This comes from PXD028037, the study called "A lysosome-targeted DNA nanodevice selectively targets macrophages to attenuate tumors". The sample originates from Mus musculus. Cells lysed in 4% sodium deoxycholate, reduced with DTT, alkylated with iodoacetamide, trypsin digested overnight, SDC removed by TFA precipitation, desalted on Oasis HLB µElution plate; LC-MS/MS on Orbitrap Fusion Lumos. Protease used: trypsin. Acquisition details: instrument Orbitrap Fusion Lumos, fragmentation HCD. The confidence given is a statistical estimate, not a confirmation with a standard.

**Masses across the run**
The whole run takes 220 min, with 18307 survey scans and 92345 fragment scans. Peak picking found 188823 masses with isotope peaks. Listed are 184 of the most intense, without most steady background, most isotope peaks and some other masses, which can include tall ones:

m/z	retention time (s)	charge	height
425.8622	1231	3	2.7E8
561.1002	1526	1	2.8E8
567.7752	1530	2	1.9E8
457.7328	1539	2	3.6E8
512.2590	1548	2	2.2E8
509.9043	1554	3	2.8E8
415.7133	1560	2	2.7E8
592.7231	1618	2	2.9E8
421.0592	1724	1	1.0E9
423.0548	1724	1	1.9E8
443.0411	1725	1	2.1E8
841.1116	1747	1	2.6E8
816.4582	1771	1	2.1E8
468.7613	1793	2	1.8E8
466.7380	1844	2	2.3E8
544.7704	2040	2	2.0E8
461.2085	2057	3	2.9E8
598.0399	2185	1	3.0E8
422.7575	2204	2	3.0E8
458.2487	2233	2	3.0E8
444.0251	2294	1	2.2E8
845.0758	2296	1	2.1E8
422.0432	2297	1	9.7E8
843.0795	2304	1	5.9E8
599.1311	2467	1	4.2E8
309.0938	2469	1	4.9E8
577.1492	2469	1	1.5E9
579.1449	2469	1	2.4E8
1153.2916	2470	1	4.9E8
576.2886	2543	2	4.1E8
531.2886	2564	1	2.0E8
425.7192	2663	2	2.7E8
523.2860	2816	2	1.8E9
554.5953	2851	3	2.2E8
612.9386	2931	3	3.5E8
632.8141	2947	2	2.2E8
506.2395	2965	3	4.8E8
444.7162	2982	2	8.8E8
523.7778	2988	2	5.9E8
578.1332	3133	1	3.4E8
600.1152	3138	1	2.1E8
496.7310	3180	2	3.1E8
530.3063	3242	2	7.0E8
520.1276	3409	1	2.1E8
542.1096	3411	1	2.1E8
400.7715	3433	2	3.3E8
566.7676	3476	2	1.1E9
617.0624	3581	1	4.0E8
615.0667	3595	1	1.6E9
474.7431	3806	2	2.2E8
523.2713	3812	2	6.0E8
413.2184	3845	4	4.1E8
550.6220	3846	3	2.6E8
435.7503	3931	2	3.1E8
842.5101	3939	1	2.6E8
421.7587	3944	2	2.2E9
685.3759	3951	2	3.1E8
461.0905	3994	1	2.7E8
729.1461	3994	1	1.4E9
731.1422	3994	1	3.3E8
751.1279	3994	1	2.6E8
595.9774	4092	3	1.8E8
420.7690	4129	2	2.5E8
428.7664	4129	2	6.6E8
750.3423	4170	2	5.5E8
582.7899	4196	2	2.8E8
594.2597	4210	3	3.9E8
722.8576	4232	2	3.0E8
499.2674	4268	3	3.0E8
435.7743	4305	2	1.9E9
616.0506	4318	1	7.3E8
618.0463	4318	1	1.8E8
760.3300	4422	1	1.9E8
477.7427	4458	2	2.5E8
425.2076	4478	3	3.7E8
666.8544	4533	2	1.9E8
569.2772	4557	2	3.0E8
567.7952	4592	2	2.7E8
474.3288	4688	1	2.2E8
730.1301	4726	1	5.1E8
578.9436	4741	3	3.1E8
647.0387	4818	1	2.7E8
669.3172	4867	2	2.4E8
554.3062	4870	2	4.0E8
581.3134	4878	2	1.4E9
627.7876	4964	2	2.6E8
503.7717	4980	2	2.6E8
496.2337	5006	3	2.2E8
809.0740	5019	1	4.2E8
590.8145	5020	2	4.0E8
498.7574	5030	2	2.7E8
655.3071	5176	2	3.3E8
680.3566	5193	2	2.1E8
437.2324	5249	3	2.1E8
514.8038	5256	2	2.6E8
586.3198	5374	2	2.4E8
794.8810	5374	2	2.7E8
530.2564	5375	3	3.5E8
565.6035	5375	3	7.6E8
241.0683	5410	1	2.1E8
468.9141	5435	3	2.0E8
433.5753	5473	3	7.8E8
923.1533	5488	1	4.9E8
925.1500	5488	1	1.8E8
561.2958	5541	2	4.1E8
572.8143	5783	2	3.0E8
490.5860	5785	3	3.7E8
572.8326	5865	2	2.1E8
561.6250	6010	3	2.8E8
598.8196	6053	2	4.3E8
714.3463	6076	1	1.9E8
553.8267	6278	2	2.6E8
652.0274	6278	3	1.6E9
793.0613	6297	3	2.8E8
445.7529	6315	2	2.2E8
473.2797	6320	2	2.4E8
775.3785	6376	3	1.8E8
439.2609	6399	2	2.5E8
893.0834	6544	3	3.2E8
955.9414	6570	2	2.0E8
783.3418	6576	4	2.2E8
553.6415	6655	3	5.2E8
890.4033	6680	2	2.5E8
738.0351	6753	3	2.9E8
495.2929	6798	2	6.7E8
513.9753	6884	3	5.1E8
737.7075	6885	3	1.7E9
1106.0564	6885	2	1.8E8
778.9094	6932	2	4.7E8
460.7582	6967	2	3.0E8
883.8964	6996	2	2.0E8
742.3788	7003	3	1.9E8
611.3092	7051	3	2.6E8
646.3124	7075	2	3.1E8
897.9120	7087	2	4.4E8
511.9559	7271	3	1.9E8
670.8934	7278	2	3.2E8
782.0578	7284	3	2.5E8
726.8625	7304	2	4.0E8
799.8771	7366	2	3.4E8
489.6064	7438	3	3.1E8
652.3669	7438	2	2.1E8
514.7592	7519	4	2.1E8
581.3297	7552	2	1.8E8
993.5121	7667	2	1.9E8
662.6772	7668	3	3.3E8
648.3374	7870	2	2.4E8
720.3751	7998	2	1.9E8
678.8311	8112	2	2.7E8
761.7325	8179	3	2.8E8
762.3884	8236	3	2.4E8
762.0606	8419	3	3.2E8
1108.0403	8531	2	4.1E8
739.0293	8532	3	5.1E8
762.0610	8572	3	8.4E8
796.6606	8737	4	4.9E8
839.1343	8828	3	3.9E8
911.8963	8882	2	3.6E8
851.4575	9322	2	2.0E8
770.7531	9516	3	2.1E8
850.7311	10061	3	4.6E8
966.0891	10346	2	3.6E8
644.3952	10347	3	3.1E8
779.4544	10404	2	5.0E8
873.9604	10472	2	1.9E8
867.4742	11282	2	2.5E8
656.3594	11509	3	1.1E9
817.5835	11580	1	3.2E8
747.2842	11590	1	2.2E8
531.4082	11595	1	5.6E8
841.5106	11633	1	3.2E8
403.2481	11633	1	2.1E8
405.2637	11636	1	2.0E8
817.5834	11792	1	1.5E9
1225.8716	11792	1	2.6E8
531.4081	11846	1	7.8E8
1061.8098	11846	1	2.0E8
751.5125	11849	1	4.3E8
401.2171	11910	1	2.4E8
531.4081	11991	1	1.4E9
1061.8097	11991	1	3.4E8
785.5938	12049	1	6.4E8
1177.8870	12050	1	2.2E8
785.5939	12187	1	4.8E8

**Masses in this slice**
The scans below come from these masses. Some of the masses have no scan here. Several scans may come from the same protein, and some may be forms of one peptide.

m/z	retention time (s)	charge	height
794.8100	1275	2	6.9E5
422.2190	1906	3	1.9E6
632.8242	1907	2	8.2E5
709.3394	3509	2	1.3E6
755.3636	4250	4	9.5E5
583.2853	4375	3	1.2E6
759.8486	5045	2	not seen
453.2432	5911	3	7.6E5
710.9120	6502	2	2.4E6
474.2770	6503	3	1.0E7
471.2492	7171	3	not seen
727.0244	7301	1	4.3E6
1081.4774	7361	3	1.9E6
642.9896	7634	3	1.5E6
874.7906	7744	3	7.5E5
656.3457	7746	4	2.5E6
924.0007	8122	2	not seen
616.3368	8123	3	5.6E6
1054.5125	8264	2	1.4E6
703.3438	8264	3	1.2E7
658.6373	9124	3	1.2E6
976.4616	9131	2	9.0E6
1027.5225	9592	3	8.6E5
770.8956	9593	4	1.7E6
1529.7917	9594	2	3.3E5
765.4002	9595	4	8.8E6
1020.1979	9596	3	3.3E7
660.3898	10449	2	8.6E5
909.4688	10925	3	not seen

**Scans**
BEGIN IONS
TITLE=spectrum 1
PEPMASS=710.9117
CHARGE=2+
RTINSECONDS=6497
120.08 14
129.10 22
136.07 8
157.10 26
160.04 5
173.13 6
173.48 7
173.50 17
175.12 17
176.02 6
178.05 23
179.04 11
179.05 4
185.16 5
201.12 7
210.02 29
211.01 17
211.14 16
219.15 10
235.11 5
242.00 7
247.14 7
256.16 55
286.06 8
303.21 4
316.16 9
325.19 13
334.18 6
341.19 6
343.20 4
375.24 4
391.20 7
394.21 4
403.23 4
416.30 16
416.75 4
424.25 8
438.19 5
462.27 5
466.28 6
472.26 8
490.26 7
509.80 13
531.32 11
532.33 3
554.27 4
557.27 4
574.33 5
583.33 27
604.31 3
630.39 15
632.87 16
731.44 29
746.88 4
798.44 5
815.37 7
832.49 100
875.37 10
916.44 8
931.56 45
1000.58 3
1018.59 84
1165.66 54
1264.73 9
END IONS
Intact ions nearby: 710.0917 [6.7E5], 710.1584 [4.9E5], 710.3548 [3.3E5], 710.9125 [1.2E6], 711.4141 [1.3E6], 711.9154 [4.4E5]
What each peak is: y1 +R at 175.12, y2 +K at 303.21, y3 +L at 416.30, y4 +D at 531.32, y5 +V at 630.39, y6 +T at 731.44, y7 +T at 832.49, y7^2 at 416.75, y8 +V at 931.56, y8^2 at 466.28, y9 +S at 1018.59, y9^2 at 509.80, y10 +F at 1165.66, y10^2 at 583.33, y11 +V at 1264.73, y11^2 at 632.87, b2 +GV at 157.10, b3 +V at 256.16, b4 +F at 403.23, b5 +S at 490.26, y9-H2O at 1000.58, y10-H2O^2 at 574.33, b5-H2O at 472.26, a2 at 129.10, a4 at 375.24, a5 at 462.27, internal VT-CO at 173.13, internal VT at 201.12, internal VF-CO at 219.15, internal FS at 235.11, internal VF at 247.14, internal VFS-H2O at 316.16, internal VFS at 334.18, immonium F at 120.08
Sequences that fit:
* GVVFSVTTVDLKR 0.99
Source protein: Chloride intracellular channel protein 4 (Clic4, Q9QYB1)

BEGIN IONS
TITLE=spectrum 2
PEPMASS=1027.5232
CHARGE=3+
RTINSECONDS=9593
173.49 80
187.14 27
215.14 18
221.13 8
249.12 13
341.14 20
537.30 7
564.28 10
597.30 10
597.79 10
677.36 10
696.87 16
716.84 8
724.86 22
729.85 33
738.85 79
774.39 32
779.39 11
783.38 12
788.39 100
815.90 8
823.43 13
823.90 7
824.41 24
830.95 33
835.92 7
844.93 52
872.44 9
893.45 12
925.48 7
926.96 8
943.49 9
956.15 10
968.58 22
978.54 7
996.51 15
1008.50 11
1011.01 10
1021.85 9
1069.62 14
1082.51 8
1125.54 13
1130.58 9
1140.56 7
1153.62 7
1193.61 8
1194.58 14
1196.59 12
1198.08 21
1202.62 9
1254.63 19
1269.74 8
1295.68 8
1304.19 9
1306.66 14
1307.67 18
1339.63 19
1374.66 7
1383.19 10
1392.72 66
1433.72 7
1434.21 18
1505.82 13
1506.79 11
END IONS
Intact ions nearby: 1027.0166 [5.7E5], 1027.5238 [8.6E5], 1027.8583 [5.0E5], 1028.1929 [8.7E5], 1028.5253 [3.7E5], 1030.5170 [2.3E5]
What each peak is: y5 at 564.28, y6 +I at 677.36, y9 +GYV at 996.51, y10 +E at 1125.54, y11 +A at 1196.59, y12 +V at 1295.68, y13 +P at 1392.72, y13^2 at 696.87, y14 +I at 1505.82, y22^2 at 1140.56, y23^2 +D at 1198.08, y24^2 +I at 1254.63, y27^2 +GTV at 1383.19, y28^2 +T at 1433.72, y28^3 at 956.15, b2 +TL at 215.14, b11 at 1082.51, b14 +GVT at 1339.63, b15^2 +H at 738.85, b16^2 +V at 788.39, b17^2 +I at 844.93, b18^2 +P at 893.45, b24^2 at 1202.62, y27-NH3^2 at 1374.66, b15-H2O^2 at 729.85, b16-H2O^2 at 779.39, b17-H2O^2 at 835.92, b24-H2O^2 at 1193.61, a2 at 187.14, precursor-NH3^3 at 1021.85
Sequences that fit:
* TLTGTVIDSGDGVTHVIPVAEGYVIGSC[+57.0215]IK plus a sodium ion in place of a proton (+21.982 Da), site not determined 0.90
Source protein: Actin-related protein 3 (Actr3, Q99JY9)

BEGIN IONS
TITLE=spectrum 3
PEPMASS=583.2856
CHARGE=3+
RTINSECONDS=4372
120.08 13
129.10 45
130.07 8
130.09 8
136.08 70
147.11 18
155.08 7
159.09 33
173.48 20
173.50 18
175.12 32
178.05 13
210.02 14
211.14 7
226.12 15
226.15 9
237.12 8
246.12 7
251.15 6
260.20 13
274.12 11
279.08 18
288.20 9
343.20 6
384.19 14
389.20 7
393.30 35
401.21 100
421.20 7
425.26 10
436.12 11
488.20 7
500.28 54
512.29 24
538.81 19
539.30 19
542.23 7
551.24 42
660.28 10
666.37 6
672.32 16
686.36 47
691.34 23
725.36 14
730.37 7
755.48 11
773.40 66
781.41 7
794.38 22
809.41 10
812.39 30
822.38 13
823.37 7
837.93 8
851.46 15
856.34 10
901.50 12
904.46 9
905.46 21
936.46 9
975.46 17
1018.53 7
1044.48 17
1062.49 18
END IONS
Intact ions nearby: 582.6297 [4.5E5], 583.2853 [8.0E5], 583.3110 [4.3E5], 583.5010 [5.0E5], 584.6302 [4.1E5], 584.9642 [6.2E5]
What each peak is: y1 +R at 175.12, y3 +PE at 401.21, y4 +V at 500.28, y5 +W at 686.36, y6 +S at 773.40, y7 +Y at 936.46, b2 +KP at 226.15, b7 at 725.36, b8 +S at 812.39, b9 +Y at 975.46, b10 +S at 1062.49, y3-NH3 at 384.19, b4-NH3^2 at 226.12, b8-H2O at 794.38, b10-H2O at 1044.48, internal SW-CO at 246.12, internal SW at 274.12, immonium Y at 136.08, immonium W at 159.09
Sequences that fit:
* KPQNAADSYSWVPER 0.99
Source protein: Complement component C1q receptor (Cd93, O89103)

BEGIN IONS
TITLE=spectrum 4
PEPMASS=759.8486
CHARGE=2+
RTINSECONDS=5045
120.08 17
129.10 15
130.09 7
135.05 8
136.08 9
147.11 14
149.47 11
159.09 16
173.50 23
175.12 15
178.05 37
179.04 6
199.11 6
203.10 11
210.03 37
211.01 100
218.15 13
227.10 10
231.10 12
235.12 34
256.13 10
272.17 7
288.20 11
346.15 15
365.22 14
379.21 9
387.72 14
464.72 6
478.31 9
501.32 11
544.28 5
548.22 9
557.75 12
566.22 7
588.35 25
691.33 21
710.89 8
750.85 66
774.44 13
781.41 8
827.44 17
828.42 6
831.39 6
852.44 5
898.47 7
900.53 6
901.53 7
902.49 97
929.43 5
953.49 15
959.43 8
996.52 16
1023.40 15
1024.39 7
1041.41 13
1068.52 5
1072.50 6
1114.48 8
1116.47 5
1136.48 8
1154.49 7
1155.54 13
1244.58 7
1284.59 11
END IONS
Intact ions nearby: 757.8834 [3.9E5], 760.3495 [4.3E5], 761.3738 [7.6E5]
What each peak is: y1 +K at 147.11, y2 +A at 218.15, y3 +F at 365.22, y4 +I at 478.31, y7 +GMD at 781.41, y8 +A at 852.44, y9 +T at 953.49, y10 +N[+0.9840] at 1068.52, y11 +S at 1155.54, y12 +E at 1284.59, y13^2 +P at 691.33, b2 +HP at 235.12, b5 +ESN[+0.9840] at 566.22, b10 at 1041.41, b11 +I at 1154.49, y1-H2O at 129.10, y1-NH3 at 130.09, b3-H2O at 346.15, b5-H2O at 548.22, b10-H2O at 1023.40, b10-NH3 at 1024.39, b11-H2O at 1136.48, precursor-H2O^2 at 750.85, immonium F at 120.08
Sequences that fit:
* HPESN[+0.9840]TAGMDIFAK 0.99
Source protein: Chloride intracellular channel protein 4 (Clic4, Q9QYB1)

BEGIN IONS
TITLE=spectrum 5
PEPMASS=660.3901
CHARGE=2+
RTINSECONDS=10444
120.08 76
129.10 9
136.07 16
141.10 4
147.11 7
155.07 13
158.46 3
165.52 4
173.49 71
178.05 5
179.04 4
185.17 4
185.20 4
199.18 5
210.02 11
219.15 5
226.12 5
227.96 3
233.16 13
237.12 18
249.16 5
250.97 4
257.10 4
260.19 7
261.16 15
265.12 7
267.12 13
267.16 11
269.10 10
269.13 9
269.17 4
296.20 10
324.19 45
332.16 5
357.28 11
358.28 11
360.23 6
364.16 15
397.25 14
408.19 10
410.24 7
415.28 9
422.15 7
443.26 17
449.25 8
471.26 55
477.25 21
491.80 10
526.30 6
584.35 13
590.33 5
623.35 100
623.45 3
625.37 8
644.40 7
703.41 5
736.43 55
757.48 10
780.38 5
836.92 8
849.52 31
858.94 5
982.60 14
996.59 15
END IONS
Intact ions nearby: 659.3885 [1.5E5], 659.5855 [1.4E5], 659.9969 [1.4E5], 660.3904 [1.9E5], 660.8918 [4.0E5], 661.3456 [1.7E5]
What each peak is: y1 +K at 147.11, y2 +L at 260.19, y3 +H at 397.25, y4 +E at 526.30, y5 +P at 623.35, y6 +L at 736.43, y7 +L at 849.52, y8 +F at 996.59, b3 +[-17.0265]-QLV at 324.19, b4 +F at 471.26, b5 +L at 584.35, y1-H2O at 129.10, a3 at 296.20, a4 at 443.26, internal FL-CO at 233.16, internal FL at 261.16, internal LVF at 360.23, internal PEH at 364.16, internal LPEH at 477.25, immonium F at 120.08
Sequences that fit:
* [-17.0265]-QLVFLLPEHLK 0.99
Source protein: Ribonuclease H2 subunit B (Rnaseh2b, Q80ZV0)

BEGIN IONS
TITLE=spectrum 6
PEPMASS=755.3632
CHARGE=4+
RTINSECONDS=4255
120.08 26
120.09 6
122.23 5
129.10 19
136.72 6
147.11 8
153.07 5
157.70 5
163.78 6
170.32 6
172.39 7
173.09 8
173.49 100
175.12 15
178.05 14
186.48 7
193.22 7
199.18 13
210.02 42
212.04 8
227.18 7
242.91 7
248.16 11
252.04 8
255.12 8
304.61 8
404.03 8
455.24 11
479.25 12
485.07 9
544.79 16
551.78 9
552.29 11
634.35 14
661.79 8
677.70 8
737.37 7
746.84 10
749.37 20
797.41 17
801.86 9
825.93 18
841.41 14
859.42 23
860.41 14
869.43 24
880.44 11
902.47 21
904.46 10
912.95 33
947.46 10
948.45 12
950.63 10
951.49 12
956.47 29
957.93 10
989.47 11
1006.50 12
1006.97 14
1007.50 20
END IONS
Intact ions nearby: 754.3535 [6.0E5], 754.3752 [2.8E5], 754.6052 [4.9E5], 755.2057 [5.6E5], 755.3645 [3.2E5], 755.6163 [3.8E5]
What each peak is: y1 +K at 147.11, y2 +T at 248.16, y6 at 634.35, y7 +N[+0.9840] at 749.37, y15^2 at 797.41, y17^2 +GS at 869.43, y18^2 +S at 912.95, y19^2 +S at 956.47, y20^2 +T at 1006.97, b8 at 859.42, b9 +F at 1006.50, y1-H2O at 129.10, y17-H2O^2 at 860.41, y19-H2O^2 at 947.46, b8-H2O at 841.41, b9-NH3 at 989.47, immonium F at 120.08
Sequences that fit:
* TKSENGLEFTSSGSANTETTKVN[+0.9840]GSLETK 0.85
* another sequence or form 0.15
Source protein: Non-selective voltage-gated ion channel VDAC1 (Vdac1, Q60932)

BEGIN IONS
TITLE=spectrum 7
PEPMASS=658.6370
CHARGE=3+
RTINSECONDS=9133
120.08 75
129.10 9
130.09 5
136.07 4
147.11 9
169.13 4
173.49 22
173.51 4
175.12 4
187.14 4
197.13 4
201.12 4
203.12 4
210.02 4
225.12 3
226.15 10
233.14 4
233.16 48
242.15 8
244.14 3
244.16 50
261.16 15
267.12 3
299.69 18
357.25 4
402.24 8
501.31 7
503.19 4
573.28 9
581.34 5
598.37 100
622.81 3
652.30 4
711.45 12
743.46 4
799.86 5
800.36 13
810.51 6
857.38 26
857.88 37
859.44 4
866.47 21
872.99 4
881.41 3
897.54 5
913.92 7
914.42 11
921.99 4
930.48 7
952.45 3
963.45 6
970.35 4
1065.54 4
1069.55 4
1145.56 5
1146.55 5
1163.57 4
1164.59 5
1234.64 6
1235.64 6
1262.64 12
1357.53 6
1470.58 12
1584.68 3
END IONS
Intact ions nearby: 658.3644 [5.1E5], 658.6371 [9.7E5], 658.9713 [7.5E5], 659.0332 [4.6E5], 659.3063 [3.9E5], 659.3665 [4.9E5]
What each peak is: y1 +K at 147.11, y2 +P at 244.16, y3 +L at 357.25, y7 at 881.41, y8 +A at 952.45, y9 +L at 1065.54, y14^2 at 799.86, y15^2 +D at 857.38, y16^2 +L at 913.92, b2 +FL at 261.16, y1-H2O at 129.10, y1-NH3 at 130.09, y2-H2O at 226.15, a2 at 233.16, immonium F at 120.08, y15^2+i at 857.88, y16^2+i at 914.42
Sequences that fit:
* FLDGDEMTLADC[+57.0215]NLLPK and a sodium ion in place of a proton (+21.982 Da), position not fixed by the fragments 0.90
Source protein: Chloride intracellular channel protein 4 (Clic4, Q9QYB1)

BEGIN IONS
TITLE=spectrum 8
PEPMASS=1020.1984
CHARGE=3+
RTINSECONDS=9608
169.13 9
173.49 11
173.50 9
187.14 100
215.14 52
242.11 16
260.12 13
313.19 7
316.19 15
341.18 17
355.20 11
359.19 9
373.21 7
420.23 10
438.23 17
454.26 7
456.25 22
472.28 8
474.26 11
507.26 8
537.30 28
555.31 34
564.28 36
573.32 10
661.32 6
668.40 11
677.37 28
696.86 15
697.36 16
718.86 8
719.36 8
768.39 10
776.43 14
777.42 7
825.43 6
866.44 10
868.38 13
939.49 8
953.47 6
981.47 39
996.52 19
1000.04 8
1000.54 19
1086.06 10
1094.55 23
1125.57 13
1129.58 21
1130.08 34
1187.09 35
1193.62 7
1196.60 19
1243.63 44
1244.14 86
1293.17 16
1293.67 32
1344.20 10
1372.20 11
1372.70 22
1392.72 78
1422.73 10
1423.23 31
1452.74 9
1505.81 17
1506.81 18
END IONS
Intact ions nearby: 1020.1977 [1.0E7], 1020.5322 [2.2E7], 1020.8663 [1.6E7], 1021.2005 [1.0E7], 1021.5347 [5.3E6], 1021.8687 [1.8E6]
Against scan 2, this peptide measures about 21.97 Da lighter. Recurring here: scan 2's y5, y6, y9, y10, y11, y13, y13^2 and y14. Shifted by that mass, divided by the ion's charge: that scan's y22^2 to 1129.58, y23^2 to 1187.09, y24^2 to 1243.63, y27^2 to 1372.20, y28^2 to 1422.73.
What each peak is: y3 +C[+57.0215]IK at 420.23, y4 +S at 507.26, y5 +G at 564.28, y6 +I at 677.37, y7 +V at 776.43, y8 +Y at 939.49, y9 +G at 996.52, y10 +E at 1125.57, y11 +A at 1196.60, y13 +PV at 1392.72, y13^2 at 696.86, y14 +I at 1505.81, y19^2 at 1000.04, y21^2 +GD at 1086.06, y22^2 +S at 1129.58, y23^2 +D at 1187.09, y24^2 +I at 1243.63, y25^2 +V at 1293.17, y27^2 +GT at 1372.20, y28^2 +T at 1422.73, b2 +TL at 215.14, b3 +T at 316.19, b4 +G at 373.21, b5 +T at 474.26, b6 +V at 573.32, b4-H2O at 355.20, b5-H2O at 456.25, b6-H2O at 555.31, b7-H2O at 668.40, b15-H2O^2 at 718.86, b16-H2O^2 at 768.39, a2 at 187.14, internal TGT-H2O at 242.11, internal TGT at 260.12, internal TGTV at 359.19, y13^2+i at 697.36, b15-H2O^2+i at 719.36, y22^2+i at 1130.08, y24^2+i at 1244.14, y25^2+i at 1293.67, y27^2+i at 1372.70, y28^2+i at 1423.23, y14+i at 1506.81
Sequences that fit:
* TLTGTVIDSGDGVTHVIPVAEGYVIGSC[+57.0215]IK 0.99
Source protein: Actin-related protein 3 (Actr3, Q99JY9)

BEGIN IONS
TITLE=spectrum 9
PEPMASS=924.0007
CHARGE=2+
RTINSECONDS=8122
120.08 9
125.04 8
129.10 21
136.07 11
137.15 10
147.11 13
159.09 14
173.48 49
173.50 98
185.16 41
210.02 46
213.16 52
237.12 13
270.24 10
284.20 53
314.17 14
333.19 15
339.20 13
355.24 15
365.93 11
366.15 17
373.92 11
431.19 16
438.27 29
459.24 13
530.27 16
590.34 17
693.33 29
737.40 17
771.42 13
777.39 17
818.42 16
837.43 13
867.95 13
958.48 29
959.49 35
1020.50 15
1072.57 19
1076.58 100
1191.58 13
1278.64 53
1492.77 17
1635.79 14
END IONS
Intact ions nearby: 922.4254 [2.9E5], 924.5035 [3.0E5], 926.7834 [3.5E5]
What each peak is: y1 +K at 147.11, y2 +W at 333.19, y4 +KE at 590.34, y5 +F at 737.40, y8 +PEL at 1076.58, y9 +D at 1191.58, y10 +S at 1278.64, y12 +TL at 1492.77, b2 +IV at 213.16, b3 +A at 284.20, b4 +A at 355.24, b8 at 771.42, y1-H2O at 129.10, b5-H2O at 438.27, a2 at 185.16, immonium F at 120.08, immonium W at 159.09
Sequences that fit:
* IVAATLSDPELFKEWK 0.99
Source protein: Aspartate aminotransferase, cytoplasmic (Got1, P05201)

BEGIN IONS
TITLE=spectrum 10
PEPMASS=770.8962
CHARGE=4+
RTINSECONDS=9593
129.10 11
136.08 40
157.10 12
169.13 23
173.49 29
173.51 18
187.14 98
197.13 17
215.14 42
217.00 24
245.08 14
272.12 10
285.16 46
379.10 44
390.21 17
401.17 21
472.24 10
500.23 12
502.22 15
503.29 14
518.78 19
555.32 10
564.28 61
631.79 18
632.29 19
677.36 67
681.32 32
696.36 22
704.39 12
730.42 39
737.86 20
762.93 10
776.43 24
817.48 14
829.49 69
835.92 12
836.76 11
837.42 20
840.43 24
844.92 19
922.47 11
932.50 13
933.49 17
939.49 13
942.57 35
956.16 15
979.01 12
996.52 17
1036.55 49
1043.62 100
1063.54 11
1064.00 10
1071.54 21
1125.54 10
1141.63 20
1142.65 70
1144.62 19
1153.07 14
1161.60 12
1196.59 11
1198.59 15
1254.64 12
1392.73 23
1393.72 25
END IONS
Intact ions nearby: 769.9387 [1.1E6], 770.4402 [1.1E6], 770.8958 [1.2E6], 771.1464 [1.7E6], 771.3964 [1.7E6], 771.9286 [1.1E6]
What each peak is: y5 at 564.28, y6 +I at 677.36, y7 +V at 776.43, y8 +Y at 939.49, y9 +G at 996.52, y10 +E at 1125.54, y11 +A at 1196.59, y13 +PV at 1392.73, y24^2 at 1254.64, y24^3 at 836.76, y27^3 +GTV at 922.47, y28^3 +T at 956.16, b2 +TL at 215.14, b17^2 at 844.92, b22^2 at 1071.54, b23^2 +Y at 1153.07, y1-H2O at 129.10, b2-H2O at 197.13, b6-H2O at 555.32, b17-H2O^2 at 835.92, a2 at 187.14, immonium Y at 136.08, y13+i at 1393.72
Sequences that fit:
* TLTGTVIDSGDGVTHVIPVAEGYVIGSC[+57.0215]IK and a sodium ion in place of a proton (+21.982 Da), position not fixed by the fragments 0.40
* another sequence or form 0.60
Source protein: Actin-related protein 3 (Actr3, Q99JY9), if the peptide is right

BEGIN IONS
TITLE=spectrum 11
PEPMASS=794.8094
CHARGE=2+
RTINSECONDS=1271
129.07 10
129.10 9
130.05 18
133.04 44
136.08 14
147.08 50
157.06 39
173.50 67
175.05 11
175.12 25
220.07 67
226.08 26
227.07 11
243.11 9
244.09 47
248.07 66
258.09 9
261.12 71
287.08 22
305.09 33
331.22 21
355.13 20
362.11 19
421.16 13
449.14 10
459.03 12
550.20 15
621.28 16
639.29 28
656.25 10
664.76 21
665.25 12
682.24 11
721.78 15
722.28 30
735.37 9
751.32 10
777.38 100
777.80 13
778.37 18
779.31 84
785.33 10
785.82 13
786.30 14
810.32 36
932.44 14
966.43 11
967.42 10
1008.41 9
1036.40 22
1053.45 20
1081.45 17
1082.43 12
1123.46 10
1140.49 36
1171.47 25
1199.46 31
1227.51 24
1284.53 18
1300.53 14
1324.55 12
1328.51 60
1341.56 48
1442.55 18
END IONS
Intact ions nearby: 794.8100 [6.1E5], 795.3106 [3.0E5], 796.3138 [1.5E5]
What each peak is: y1 +Q at 147.08, y2 +N at 261.12, y6 at 810.32, y8 +SR at 1053.45, y9 +S at 1140.49, y10 +S at 1227.51, y11 +G at 1284.53, y12 +G at 1341.56, b2 +C[+57.0215]S at 248.07, b3 +G at 305.09, b4 +G at 362.11, b5 +S at 449.14, b8 +SSR at 779.31, b10 +PC[+57.0215] at 1036.40, b11 +Y at 1199.46, b12 +E at 1328.51, b12^2 at 664.76, b13 +N at 1442.55, b13^2 at 721.78, y1-H2O at 129.07, y1-NH3 at 130.05, y2-H2O at 243.11, y2-NH3 at 244.09, y9-NH3 at 1123.46, b3-H2O at 287.08, a1 at 133.04, a2 at 220.07, a8 at 751.32, a11 at 1171.47, precursor-NH3^2 at 786.30, internal PC[+57.0215] at 258.09, internal PC[+57.0215]Y at 421.16, internal PC[+57.0215]YE at 550.20, immonium Y at 136.08
Sequences that fit:
* C[+57.0215]SGGSSSRPC[+57.0215]YENQ 0.99
Source protein: CMRF-35-like molecule 4 (Cd300c2, Q7TSN2)

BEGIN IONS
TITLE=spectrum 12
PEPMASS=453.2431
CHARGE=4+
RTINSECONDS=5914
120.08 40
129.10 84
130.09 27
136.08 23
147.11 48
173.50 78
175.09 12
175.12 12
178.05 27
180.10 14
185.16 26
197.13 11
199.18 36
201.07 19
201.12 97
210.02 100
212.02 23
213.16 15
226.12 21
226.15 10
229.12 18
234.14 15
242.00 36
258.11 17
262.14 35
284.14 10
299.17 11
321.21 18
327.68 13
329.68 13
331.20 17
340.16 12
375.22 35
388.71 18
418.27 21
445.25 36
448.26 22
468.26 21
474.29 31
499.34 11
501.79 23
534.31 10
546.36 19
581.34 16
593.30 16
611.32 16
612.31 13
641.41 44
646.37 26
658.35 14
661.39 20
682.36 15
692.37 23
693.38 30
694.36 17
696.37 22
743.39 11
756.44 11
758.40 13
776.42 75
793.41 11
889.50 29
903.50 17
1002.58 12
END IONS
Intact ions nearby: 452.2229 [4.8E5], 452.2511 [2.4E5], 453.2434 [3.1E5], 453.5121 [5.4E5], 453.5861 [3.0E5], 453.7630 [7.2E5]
What each peak is: none made
Sequences that fit: no confident match

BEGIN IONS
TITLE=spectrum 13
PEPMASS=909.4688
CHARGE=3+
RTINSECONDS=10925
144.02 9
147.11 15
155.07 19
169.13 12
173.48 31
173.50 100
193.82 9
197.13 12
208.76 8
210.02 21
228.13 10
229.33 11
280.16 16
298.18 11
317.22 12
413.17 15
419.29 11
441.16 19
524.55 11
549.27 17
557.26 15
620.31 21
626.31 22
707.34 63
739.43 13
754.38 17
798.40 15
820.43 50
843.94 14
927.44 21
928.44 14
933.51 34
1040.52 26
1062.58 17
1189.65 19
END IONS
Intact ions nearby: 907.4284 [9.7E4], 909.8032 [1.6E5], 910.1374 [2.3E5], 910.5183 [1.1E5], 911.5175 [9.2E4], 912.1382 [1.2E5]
What each peak is: y1 +K at 147.11, y4 +C[+57.0215]IE at 549.27, y5 +A at 620.31, y6 +S at 707.34, y7 +L at 820.43, y8 +L at 933.51, y15^2 at 843.94, b5 at 557.26, b7 +QL at 798.40, b8 +E at 927.44, b9 +L at 1040.52, b4-NH3 at 441.16, internal PV-CO at 169.13, internal PV at 197.13, internal PVT-H2O at 280.16, internal PVT at 298.18, internal PVTEAQ at 626.31
Sequences that fit:
* QDDVVQLELPVTEAQQLLSAC[+57.0215]IEK 0.90
Source protein: Dual E2 ubiquitin-conjugating enzyme/E3 ubiquitin-protein ligase BIRC6 (Birc6, O88738)

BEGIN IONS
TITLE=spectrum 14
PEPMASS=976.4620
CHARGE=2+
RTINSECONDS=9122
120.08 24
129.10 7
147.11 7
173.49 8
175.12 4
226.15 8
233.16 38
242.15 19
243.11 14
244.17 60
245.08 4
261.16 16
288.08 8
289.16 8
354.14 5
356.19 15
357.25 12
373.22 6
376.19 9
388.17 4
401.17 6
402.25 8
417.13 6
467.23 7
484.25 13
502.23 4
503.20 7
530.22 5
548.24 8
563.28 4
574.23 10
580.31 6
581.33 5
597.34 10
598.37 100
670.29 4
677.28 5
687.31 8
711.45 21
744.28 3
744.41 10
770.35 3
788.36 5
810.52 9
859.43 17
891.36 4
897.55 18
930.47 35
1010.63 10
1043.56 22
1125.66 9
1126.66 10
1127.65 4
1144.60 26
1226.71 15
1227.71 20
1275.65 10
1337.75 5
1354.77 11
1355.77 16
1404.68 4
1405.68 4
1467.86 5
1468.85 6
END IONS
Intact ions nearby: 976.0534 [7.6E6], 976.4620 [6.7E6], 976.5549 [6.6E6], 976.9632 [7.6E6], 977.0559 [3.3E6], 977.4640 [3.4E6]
Compared with scan 7, this peptide measures about 21.98 Da lighter. Shared peaks include scan 7's b2, y1, y2 and y3. Moved by the same mass: scan 7's y7 to 859.43, y8 to 930.47, y9 to 1043.56.
What each peak is: y1 +K at 147.11, y2 +P at 244.17, y3 +L at 357.25, y6 +C[+57.0215]NL at 744.41, y7 +D at 859.43, y8 +A at 930.47, y9 +L at 1043.56, y10 +T at 1144.60, y11 +M at 1275.65, y12 +E at 1404.68, b2 +FL at 261.16, b3 +D at 376.19, b5 +GD at 548.24, b6 +E at 677.28, y1-H2O at 129.10, y2-H2O at 226.15, b8-H2O at 891.36, a2 at 233.16, internal DGD at 288.08, internal C[+57.0215]NL at 388.17, internal LDGD at 401.17, internal DGDE at 417.13, internal DC[+57.0215]NL at 503.20, immonium F at 120.08, y12+i at 1405.68
Sequences that fit:
* FLDGDEMTLADC[+57.0215]NLLPK 0.99
Source protein: Chloride intracellular channel protein 4 (Clic4, Q9QYB1)
Probably mixed in: LQNQLQTDLSVIPVINR [z=2] - y1 at 175.12, b2 at 242.15, y2 at 289.16, b3 at 356.19, y3 at 402.25, b4 at 484.25, b5 at 597.34, y5 at 598.37, y6 at 711.45, y7 at 810.52, y8 at 897.55, y9 at 1010.63, y10 at 1125.66, y11 at 1226.71, y12 at 1354.77, y13 at 1467.86

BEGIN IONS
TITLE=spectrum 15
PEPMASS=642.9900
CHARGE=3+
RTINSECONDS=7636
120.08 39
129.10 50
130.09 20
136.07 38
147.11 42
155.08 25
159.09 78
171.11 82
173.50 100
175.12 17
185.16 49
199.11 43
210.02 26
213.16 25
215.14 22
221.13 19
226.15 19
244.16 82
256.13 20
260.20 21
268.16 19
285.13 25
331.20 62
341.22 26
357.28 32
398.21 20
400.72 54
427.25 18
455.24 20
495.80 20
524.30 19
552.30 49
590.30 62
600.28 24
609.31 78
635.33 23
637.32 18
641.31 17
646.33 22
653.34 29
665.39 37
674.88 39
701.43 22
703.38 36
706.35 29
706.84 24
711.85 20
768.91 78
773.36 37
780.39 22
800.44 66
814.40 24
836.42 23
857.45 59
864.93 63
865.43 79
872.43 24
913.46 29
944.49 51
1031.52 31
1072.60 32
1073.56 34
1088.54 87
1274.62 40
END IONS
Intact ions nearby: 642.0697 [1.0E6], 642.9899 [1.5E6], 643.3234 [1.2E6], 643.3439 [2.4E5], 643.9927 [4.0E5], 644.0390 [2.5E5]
What each peak is: y1 +K at 147.11, y2 +P at 244.16, y3 +S at 331.20, y5 +C[+57.0215]V at 590.30, y6 +L at 703.38, y7 +P at 800.44, y7^2 at 400.72, y8 +G at 857.45, y9 +S at 944.49, y10 +S at 1031.52, y11 +G at 1088.54, y12 +W at 1274.62, y13^2 +H at 706.35, y15^2 +IF at 836.42, y16^2 +G at 864.93, y17^2 +P at 913.46, y17^3 at 609.31, b2 +TP at 199.11, b3 +G at 256.13, b6 +IFH at 653.34, y1-H2O at 129.10, y1-NH3 at 130.09, y2-H2O at 226.15, b6-H2O at 635.33, a2 at 171.11, precursor-NH3^3 at 637.32, internal PG at 155.08, internal PGI at 268.16, internal FH at 285.13, internal GIFH at 455.24, immonium F at 120.08, immonium W at 159.09, y16^2+i at 865.43
Sequences that fit:
* TPGIFHWGSSGPLC[+57.0215]VSPK 0.99
Source protein: Complement component C1q receptor (Cd93, O89103)

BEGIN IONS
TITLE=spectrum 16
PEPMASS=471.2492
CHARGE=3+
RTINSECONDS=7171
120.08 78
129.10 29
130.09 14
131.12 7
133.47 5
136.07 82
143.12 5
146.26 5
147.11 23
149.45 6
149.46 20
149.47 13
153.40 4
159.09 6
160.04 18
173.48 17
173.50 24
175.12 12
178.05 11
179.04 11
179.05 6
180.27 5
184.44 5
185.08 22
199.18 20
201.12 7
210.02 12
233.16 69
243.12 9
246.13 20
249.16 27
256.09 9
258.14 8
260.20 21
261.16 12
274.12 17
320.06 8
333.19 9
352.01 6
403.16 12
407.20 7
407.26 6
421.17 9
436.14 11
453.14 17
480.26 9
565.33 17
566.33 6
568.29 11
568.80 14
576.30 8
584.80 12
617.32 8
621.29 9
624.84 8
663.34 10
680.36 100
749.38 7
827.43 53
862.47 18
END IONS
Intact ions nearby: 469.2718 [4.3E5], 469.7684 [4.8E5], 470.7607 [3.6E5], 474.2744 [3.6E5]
What each peak is: y1 +K at 147.11, y3 +ME at 407.20, y5 +DV at 621.29, y6 +K at 749.38, y7 +L at 862.47, y9^2 +C[+57.0215]I at 568.29, y10^2 +L at 624.84, b9^2 at 568.80, y1-H2O at 129.10, y1-NH3 at 130.09, y2-H2O at 258.14, a2 at 249.16, immonium Y at 136.07
Sequences that fit:
* YLC[+57.0215]ILKDVMEK 0.99
Source protein: Quinone oxidoreductase-like protein 1 (Cryzl1, Q921W4)

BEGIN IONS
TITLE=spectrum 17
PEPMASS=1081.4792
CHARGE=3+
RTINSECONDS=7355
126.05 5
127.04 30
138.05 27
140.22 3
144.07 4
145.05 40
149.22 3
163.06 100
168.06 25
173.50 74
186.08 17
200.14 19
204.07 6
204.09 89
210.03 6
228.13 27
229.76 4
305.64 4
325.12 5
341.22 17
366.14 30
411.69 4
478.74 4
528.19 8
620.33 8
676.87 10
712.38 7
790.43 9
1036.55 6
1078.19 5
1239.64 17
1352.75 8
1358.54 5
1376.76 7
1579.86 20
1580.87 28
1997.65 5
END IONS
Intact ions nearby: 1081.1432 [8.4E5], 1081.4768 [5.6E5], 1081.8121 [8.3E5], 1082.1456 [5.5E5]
What each peak is: y6 at 712.38, y9 +PNI at 1036.55, b2 +NI at 228.13, b3 +L at 341.22, a2 at 200.14, HexNAc fragment oxonium at 138.05, HexNAc fragment oxonium at 144.07, HexNAc-2H2O oxonium at 168.06, HexNAc-H2O oxonium at 186.08, HexNAc oxonium at 204.09, HexHexNAc oxonium at 366.14, Hex2HexNAc oxonium at 528.19, Y1^2 at 790.43, Y0 at 1376.76, Y1 at 1579.86, Y1+i at 1580.87
Sequences that fit:
* NILPN[+1864.6342]ITTSYLK isolated at M+1 0.90
Source protein: P2X purinoceptor 4 (P2rx4, Q9JJX6)

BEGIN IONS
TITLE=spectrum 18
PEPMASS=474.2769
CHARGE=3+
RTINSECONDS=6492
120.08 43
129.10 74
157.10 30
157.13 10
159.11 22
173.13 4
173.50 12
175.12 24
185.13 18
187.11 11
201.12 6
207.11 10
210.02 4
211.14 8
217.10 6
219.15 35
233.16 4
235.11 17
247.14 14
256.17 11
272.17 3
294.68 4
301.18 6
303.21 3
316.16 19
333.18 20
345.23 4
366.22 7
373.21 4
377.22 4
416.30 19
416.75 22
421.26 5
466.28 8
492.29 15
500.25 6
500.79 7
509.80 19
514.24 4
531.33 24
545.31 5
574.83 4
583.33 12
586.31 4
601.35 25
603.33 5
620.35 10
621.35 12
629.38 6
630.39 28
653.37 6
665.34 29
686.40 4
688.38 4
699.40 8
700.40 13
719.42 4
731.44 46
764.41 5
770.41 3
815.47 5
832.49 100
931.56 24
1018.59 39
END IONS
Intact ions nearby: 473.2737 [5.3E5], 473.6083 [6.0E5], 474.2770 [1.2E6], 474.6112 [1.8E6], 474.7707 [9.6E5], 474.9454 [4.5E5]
The same neutral mass as scan 1, in a different charge state and at about the same time. The peaks in common include scan 1's y6, y7, y7^2, y8, y8^2, y9, y9^2 and y10^2.
What each peak is: y1 +R at 175.12, y2 +K at 303.21, y3 +L at 416.30, y4 +D at 531.33, y5 +V at 630.39, y6 +T at 731.44, y6^2 at 366.22, y7 +T at 832.49, y7^2 at 416.75, y8 +V at 931.56, y8^2 at 466.28, y9 +S at 1018.59, y9^2 at 509.80, y10^2 +F at 583.33, b2 +GV at 157.10, b3 +V at 256.17, y7-NH3 at 815.47, y9-H2O^2 at 500.79, a2 at 129.10, internal SV-CO at 159.11, internal VT-CO at 173.13, internal SV at 187.11, internal VT at 201.12, internal FS-CO at 207.11, internal FS-H2O at 217.10, internal VF-CO at 219.15, internal FS at 235.11, internal VF at 247.14, immonium F at 120.08
Sequences that fit:
* GVVFSVTTVDLKR 0.99
Source protein: Chloride intracellular channel protein 4 (Clic4, Q9QYB1)

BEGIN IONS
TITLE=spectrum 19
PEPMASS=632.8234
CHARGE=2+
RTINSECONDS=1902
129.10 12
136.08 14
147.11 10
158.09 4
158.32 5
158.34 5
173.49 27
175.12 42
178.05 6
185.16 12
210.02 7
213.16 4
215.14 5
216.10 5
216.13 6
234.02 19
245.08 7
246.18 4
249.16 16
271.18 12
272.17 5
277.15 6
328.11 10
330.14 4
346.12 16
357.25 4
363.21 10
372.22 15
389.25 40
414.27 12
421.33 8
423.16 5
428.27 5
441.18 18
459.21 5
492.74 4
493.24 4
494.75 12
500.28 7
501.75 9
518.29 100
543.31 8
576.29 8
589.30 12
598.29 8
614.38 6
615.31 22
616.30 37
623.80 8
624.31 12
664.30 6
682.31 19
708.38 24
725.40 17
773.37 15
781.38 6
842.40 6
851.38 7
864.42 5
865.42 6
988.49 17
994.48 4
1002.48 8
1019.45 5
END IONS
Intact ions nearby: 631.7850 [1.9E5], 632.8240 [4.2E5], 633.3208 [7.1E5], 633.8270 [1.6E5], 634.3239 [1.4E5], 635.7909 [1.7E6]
What each peak is: y1 +K at 147.11, y2 +V at 246.18, y4 +PA at 414.27, y5 +E at 543.31, y7 +DD at 773.37, y9 +SK at 988.49, y9^2 at 494.75, y10^2 +Y at 576.29, b2 +LY at 277.15, b7 at 851.38, y1-H2O at 129.10, b5-H2O at 589.30, a2 at 249.16, precursor-NH3^2 at 624.31, immonium Y at 136.08
Sequences that fit:
* LYSKDDEPAVK 0.99
Source protein: Quinone oxidoreductase-like protein 1 (Cryzl1, Q921W4)

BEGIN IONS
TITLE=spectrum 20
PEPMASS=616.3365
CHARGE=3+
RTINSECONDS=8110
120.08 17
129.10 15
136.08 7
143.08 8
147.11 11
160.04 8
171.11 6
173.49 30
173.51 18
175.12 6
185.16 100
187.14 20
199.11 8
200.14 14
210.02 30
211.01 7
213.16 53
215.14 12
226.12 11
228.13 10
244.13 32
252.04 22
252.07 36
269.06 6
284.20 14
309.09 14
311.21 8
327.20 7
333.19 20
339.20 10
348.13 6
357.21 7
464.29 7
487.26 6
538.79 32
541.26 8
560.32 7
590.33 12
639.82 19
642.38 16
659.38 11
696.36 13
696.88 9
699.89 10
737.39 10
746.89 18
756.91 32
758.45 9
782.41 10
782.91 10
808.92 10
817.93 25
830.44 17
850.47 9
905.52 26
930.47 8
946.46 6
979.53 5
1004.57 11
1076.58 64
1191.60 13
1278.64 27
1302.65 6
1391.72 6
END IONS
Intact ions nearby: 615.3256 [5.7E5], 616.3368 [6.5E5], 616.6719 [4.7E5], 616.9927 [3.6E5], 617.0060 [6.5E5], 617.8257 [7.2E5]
Same neutral mass as scan 9, at another charge and at about the same time. Shared peaks include scan 9's b3, y1, y2, y4, y5, y8, y9 and y10.
What each peak is: y1 +K at 147.11, y2 +W at 333.19, y4 +KE at 590.33, y5 +F at 737.39, y6 +L at 850.47, y7 +E at 979.53, y8 +P at 1076.58, y8^2 at 538.79, y9 +D at 1191.60, y10 +S at 1278.64, y10^2 at 639.82, y11 +L at 1391.72, y11^2 at 696.36, y12^2 +T at 746.89, y13^2 +A at 782.41, y14^2 +A at 817.93, b2 +IV at 213.16, b3 +A at 284.20, y1-H2O at 129.10, y14-H2O^2 at 808.92, a2 at 185.16, internal AA at 143.08, internal VA at 171.11, internal TL-CO at 187.14, internal TL at 215.14, internal AAT-H2O at 226.12, internal AAT at 244.13, internal AATL at 357.21, immonium F at 120.08, y13^2+i at 782.91
Sequences that fit:
* IVAATLSDPELFKEWK 0.99
Source protein: Aspartate aminotransferase, cytoplasmic (Got1, P05201)

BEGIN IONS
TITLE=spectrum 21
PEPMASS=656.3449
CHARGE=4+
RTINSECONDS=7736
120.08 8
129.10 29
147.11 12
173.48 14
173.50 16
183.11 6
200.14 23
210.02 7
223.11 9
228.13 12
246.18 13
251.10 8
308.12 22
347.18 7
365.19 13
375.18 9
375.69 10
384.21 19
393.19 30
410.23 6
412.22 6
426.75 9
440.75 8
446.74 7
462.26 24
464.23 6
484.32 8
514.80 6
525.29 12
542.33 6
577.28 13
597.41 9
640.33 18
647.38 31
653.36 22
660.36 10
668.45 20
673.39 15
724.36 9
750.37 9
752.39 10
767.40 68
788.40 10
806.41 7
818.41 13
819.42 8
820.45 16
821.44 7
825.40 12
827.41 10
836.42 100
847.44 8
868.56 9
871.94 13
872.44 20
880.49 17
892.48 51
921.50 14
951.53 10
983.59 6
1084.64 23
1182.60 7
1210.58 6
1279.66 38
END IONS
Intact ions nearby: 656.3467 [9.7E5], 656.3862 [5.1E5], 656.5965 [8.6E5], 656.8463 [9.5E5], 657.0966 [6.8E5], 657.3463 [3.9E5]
What each peak is: y1 +K at 147.11, y2 +V at 246.18, y4 +SE at 462.26, y5 +N[+0.9840] at 577.28, y7 +TF at 825.40, y10 +PFI at 1182.60, y11 +P at 1279.66, y11^2 at 640.33, y15^2 at 836.42, y16^2 +A at 871.94, b4 at 412.22, b6 +LQ at 653.36, b7 +N at 767.40, b7^2 at 384.21, b8 +L at 880.49, b8^2 at 440.75, b9 +A at 951.53, y1-H2O at 129.10, y15-H2O^2 at 827.41, b7-NH3 at 750.37, b7-NH3^2 at 375.69, internal NL-CO at 200.14, internal NL at 228.13, internal PGTH at 393.19, immonium F at 120.08, y16^2+i at 872.44
Sequences that fit:
* KPADLQNLAPGTHPPFITFN[+0.9840]SEVK 0.98
Source protein: Chloride intracellular channel protein 4 (Clic4, Q9QYB1)

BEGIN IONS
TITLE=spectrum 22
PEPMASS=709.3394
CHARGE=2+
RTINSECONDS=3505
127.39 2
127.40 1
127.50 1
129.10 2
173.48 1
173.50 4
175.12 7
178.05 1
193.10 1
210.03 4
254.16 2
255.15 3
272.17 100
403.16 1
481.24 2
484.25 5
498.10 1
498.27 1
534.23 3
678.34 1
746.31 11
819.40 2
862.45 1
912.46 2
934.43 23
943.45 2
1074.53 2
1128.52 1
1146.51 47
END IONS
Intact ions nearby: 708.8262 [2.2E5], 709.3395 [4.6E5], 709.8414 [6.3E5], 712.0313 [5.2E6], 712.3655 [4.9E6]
What each peak is: y1 +R at 175.12, y2 +P at 272.17, y4 +PD at 484.25, b7 at 819.40, b8 +D at 934.43, b10 +PD at 1146.51, y2-H2O at 254.16, y2-NH3 at 255.15, internal DFRD at 534.23
Sequences that fit:
* LTADFRDDPDPR 0.90
Source protein: Aspartate aminotransferase, cytoplasmic (Got1, P05201)

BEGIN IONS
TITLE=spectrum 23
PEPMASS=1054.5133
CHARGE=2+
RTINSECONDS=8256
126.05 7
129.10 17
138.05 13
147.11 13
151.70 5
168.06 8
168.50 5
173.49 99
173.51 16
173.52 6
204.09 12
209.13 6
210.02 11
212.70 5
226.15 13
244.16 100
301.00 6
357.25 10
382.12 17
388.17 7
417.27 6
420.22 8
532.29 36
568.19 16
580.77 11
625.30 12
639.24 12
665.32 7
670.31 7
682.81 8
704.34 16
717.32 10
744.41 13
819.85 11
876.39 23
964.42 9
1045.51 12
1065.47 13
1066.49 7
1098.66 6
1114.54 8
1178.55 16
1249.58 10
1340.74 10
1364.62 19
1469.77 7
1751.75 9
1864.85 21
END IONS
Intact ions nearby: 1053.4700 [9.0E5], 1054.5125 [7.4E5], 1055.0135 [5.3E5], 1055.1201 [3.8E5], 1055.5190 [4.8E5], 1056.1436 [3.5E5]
Relative to scan 14, this peptide measures about 156.10 Da heavier. Shared peaks include that scan's y1, y2, y3 and y6. Shifted by that mass: that scan's b2 to 417.27 (b3 here), b3 to 532.29 (b4 here), b5 to 704.34 (b6 here).
What each peak is: y1 +K at 147.11, y2 +P at 244.16, y3 +L at 357.25, y6 +C[+57.0215]NL at 744.41, b3 +RFL at 417.27, b4 +D at 532.29, b6 +GD at 704.34, b8 +EM at 964.42, b9 +T at 1065.47, b10 +L at 1178.55, b11 +A at 1249.58, b11^2 at 625.30, b12 +D at 1364.62, b12^2 at 682.81, b14^2 +C[+57.0215]N at 819.85, b15 +L at 1751.75, b15^2 at 876.39, b16 +L at 1864.85, y1-H2O at 129.10, y2-H2O at 226.15, b10-H2O^2 at 580.77, precursor-H2O^2 at 1045.51, internal C[+57.0215]NL at 388.17
Sequences that fit:
* RFLDGDEMTLADC[+57.0215]NLLPK 0.99
Source protein: Chloride intracellular channel protein 4 (Clic4, Q9QYB1)

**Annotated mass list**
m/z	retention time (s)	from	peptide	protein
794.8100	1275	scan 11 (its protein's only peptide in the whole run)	C[+57.0215]SGGSSSRPC[+57.0215]YENQ	Cd300c2 (rests on one peptide)
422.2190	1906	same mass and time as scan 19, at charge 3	LYSKDDEPAVK	Cryzl1
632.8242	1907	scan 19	LYSKDDEPAVK	Cryzl1
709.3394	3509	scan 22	LTADFRDDPDPR	Got1
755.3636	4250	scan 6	TKSENGLEFTSSGSANTETTKVN[+0.9840]GSLETK	Vdac1
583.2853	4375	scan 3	KPQNAADSYSWVPER	Cd93
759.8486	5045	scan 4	HPESN[+0.9840]TAGMDIFAK	Clic4
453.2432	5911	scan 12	no label	-
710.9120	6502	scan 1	GVVFSVTTVDLKR	Clic4
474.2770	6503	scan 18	GVVFSVTTVDLKR	Clic4
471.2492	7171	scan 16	YLC[+57.0215]ILKDVMEK	Cryzl1
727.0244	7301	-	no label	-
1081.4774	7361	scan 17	NILPN[+1864.6342]ITTSYLK isolated at M+1	P2rx4
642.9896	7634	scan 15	TPGIFHWGSSGPLC[+57.0215]VSPK	Cd93
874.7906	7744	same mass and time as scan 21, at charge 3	KPADLQNLAPGTHPPFITFN[+0.9840]SEVK	Clic4
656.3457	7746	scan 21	KPADLQNLAPGTHPPFITFN[+0.9840]SEVK	Clic4
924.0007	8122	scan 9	IVAATLSDPELFKEWK	Got1
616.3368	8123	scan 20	IVAATLSDPELFKEWK	Got1
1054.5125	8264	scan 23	RFLDGDEMTLADC[+57.0215]NLLPK	Clic4
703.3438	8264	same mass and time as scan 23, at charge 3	RFLDGDEMTLADC[+57.0215]NLLPK	Clic4
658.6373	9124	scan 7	FLDGDEMTLADC[+57.0215]NLLPK with a sodium ion in place of a proton (+21.982 Da) (unlocalised)	Clic4
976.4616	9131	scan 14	FLDGDEMTLADC[+57.0215]NLLPK	Clic4
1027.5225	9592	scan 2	TLTGTVIDSGDGVTHVIPVAEGYVIGSC[+57.0215]IK, carrying a sodium ion in place of a proton (+21.982 Da) at an undetermined site	Actr3
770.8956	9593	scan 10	TLTGTVIDSGDGVTHVIPVAEGYVIGSC[+57.0215]IK + a sodium ion in place of a proton (+21.982 Da) (site open) (only a guess)	Actr3, if the peptide is right
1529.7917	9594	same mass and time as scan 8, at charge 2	TLTGTVIDSGDGVTHVIPVAEGYVIGSC[+57.0215]IK	Actr3
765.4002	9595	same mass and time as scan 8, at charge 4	TLTGTVIDSGDGVTHVIPVAEGYVIGSC[+57.0215]IK	Actr3
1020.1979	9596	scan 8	TLTGTVIDSGDGVTHVIPVAEGYVIGSC[+57.0215]IK	Actr3
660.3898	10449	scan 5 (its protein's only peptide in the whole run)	[-17.0265]-QLVFLLPEHLK	Rnaseh2b (rests on one peptide)
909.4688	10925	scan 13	QDDVVQLELPVTEAQQLLSAC[+57.0215]IEK	Birc6

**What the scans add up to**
- Scans 1, 4, 7, 14, 18, 21 and 23: 5 peptides of Chloride intracellular channel protein 4 (Clic4, Q9QYB1). These scans cover residues 49-85, 111-124 and 177-194 of its 253 residues.
- Scans 3 and 15: 2 peptides of Complement component C1q receptor (Cd93, O89103). These scans cover residues 241-258 and 612-626 of its 644 residues.
- Scans 9, 20 and 22: 2 peptides of Aspartate aminotransferase, cytoplasmic (Got1, P05201). These scans cover residues 21-32 and 306-321 of its 413 residues.
- Scans 16 and 19: 2 peptides of Quinone oxidoreductase-like protein 1 (Cryzl1, Q921W4). These scans cover residues 228-238 and 299-309 of its 348 residues.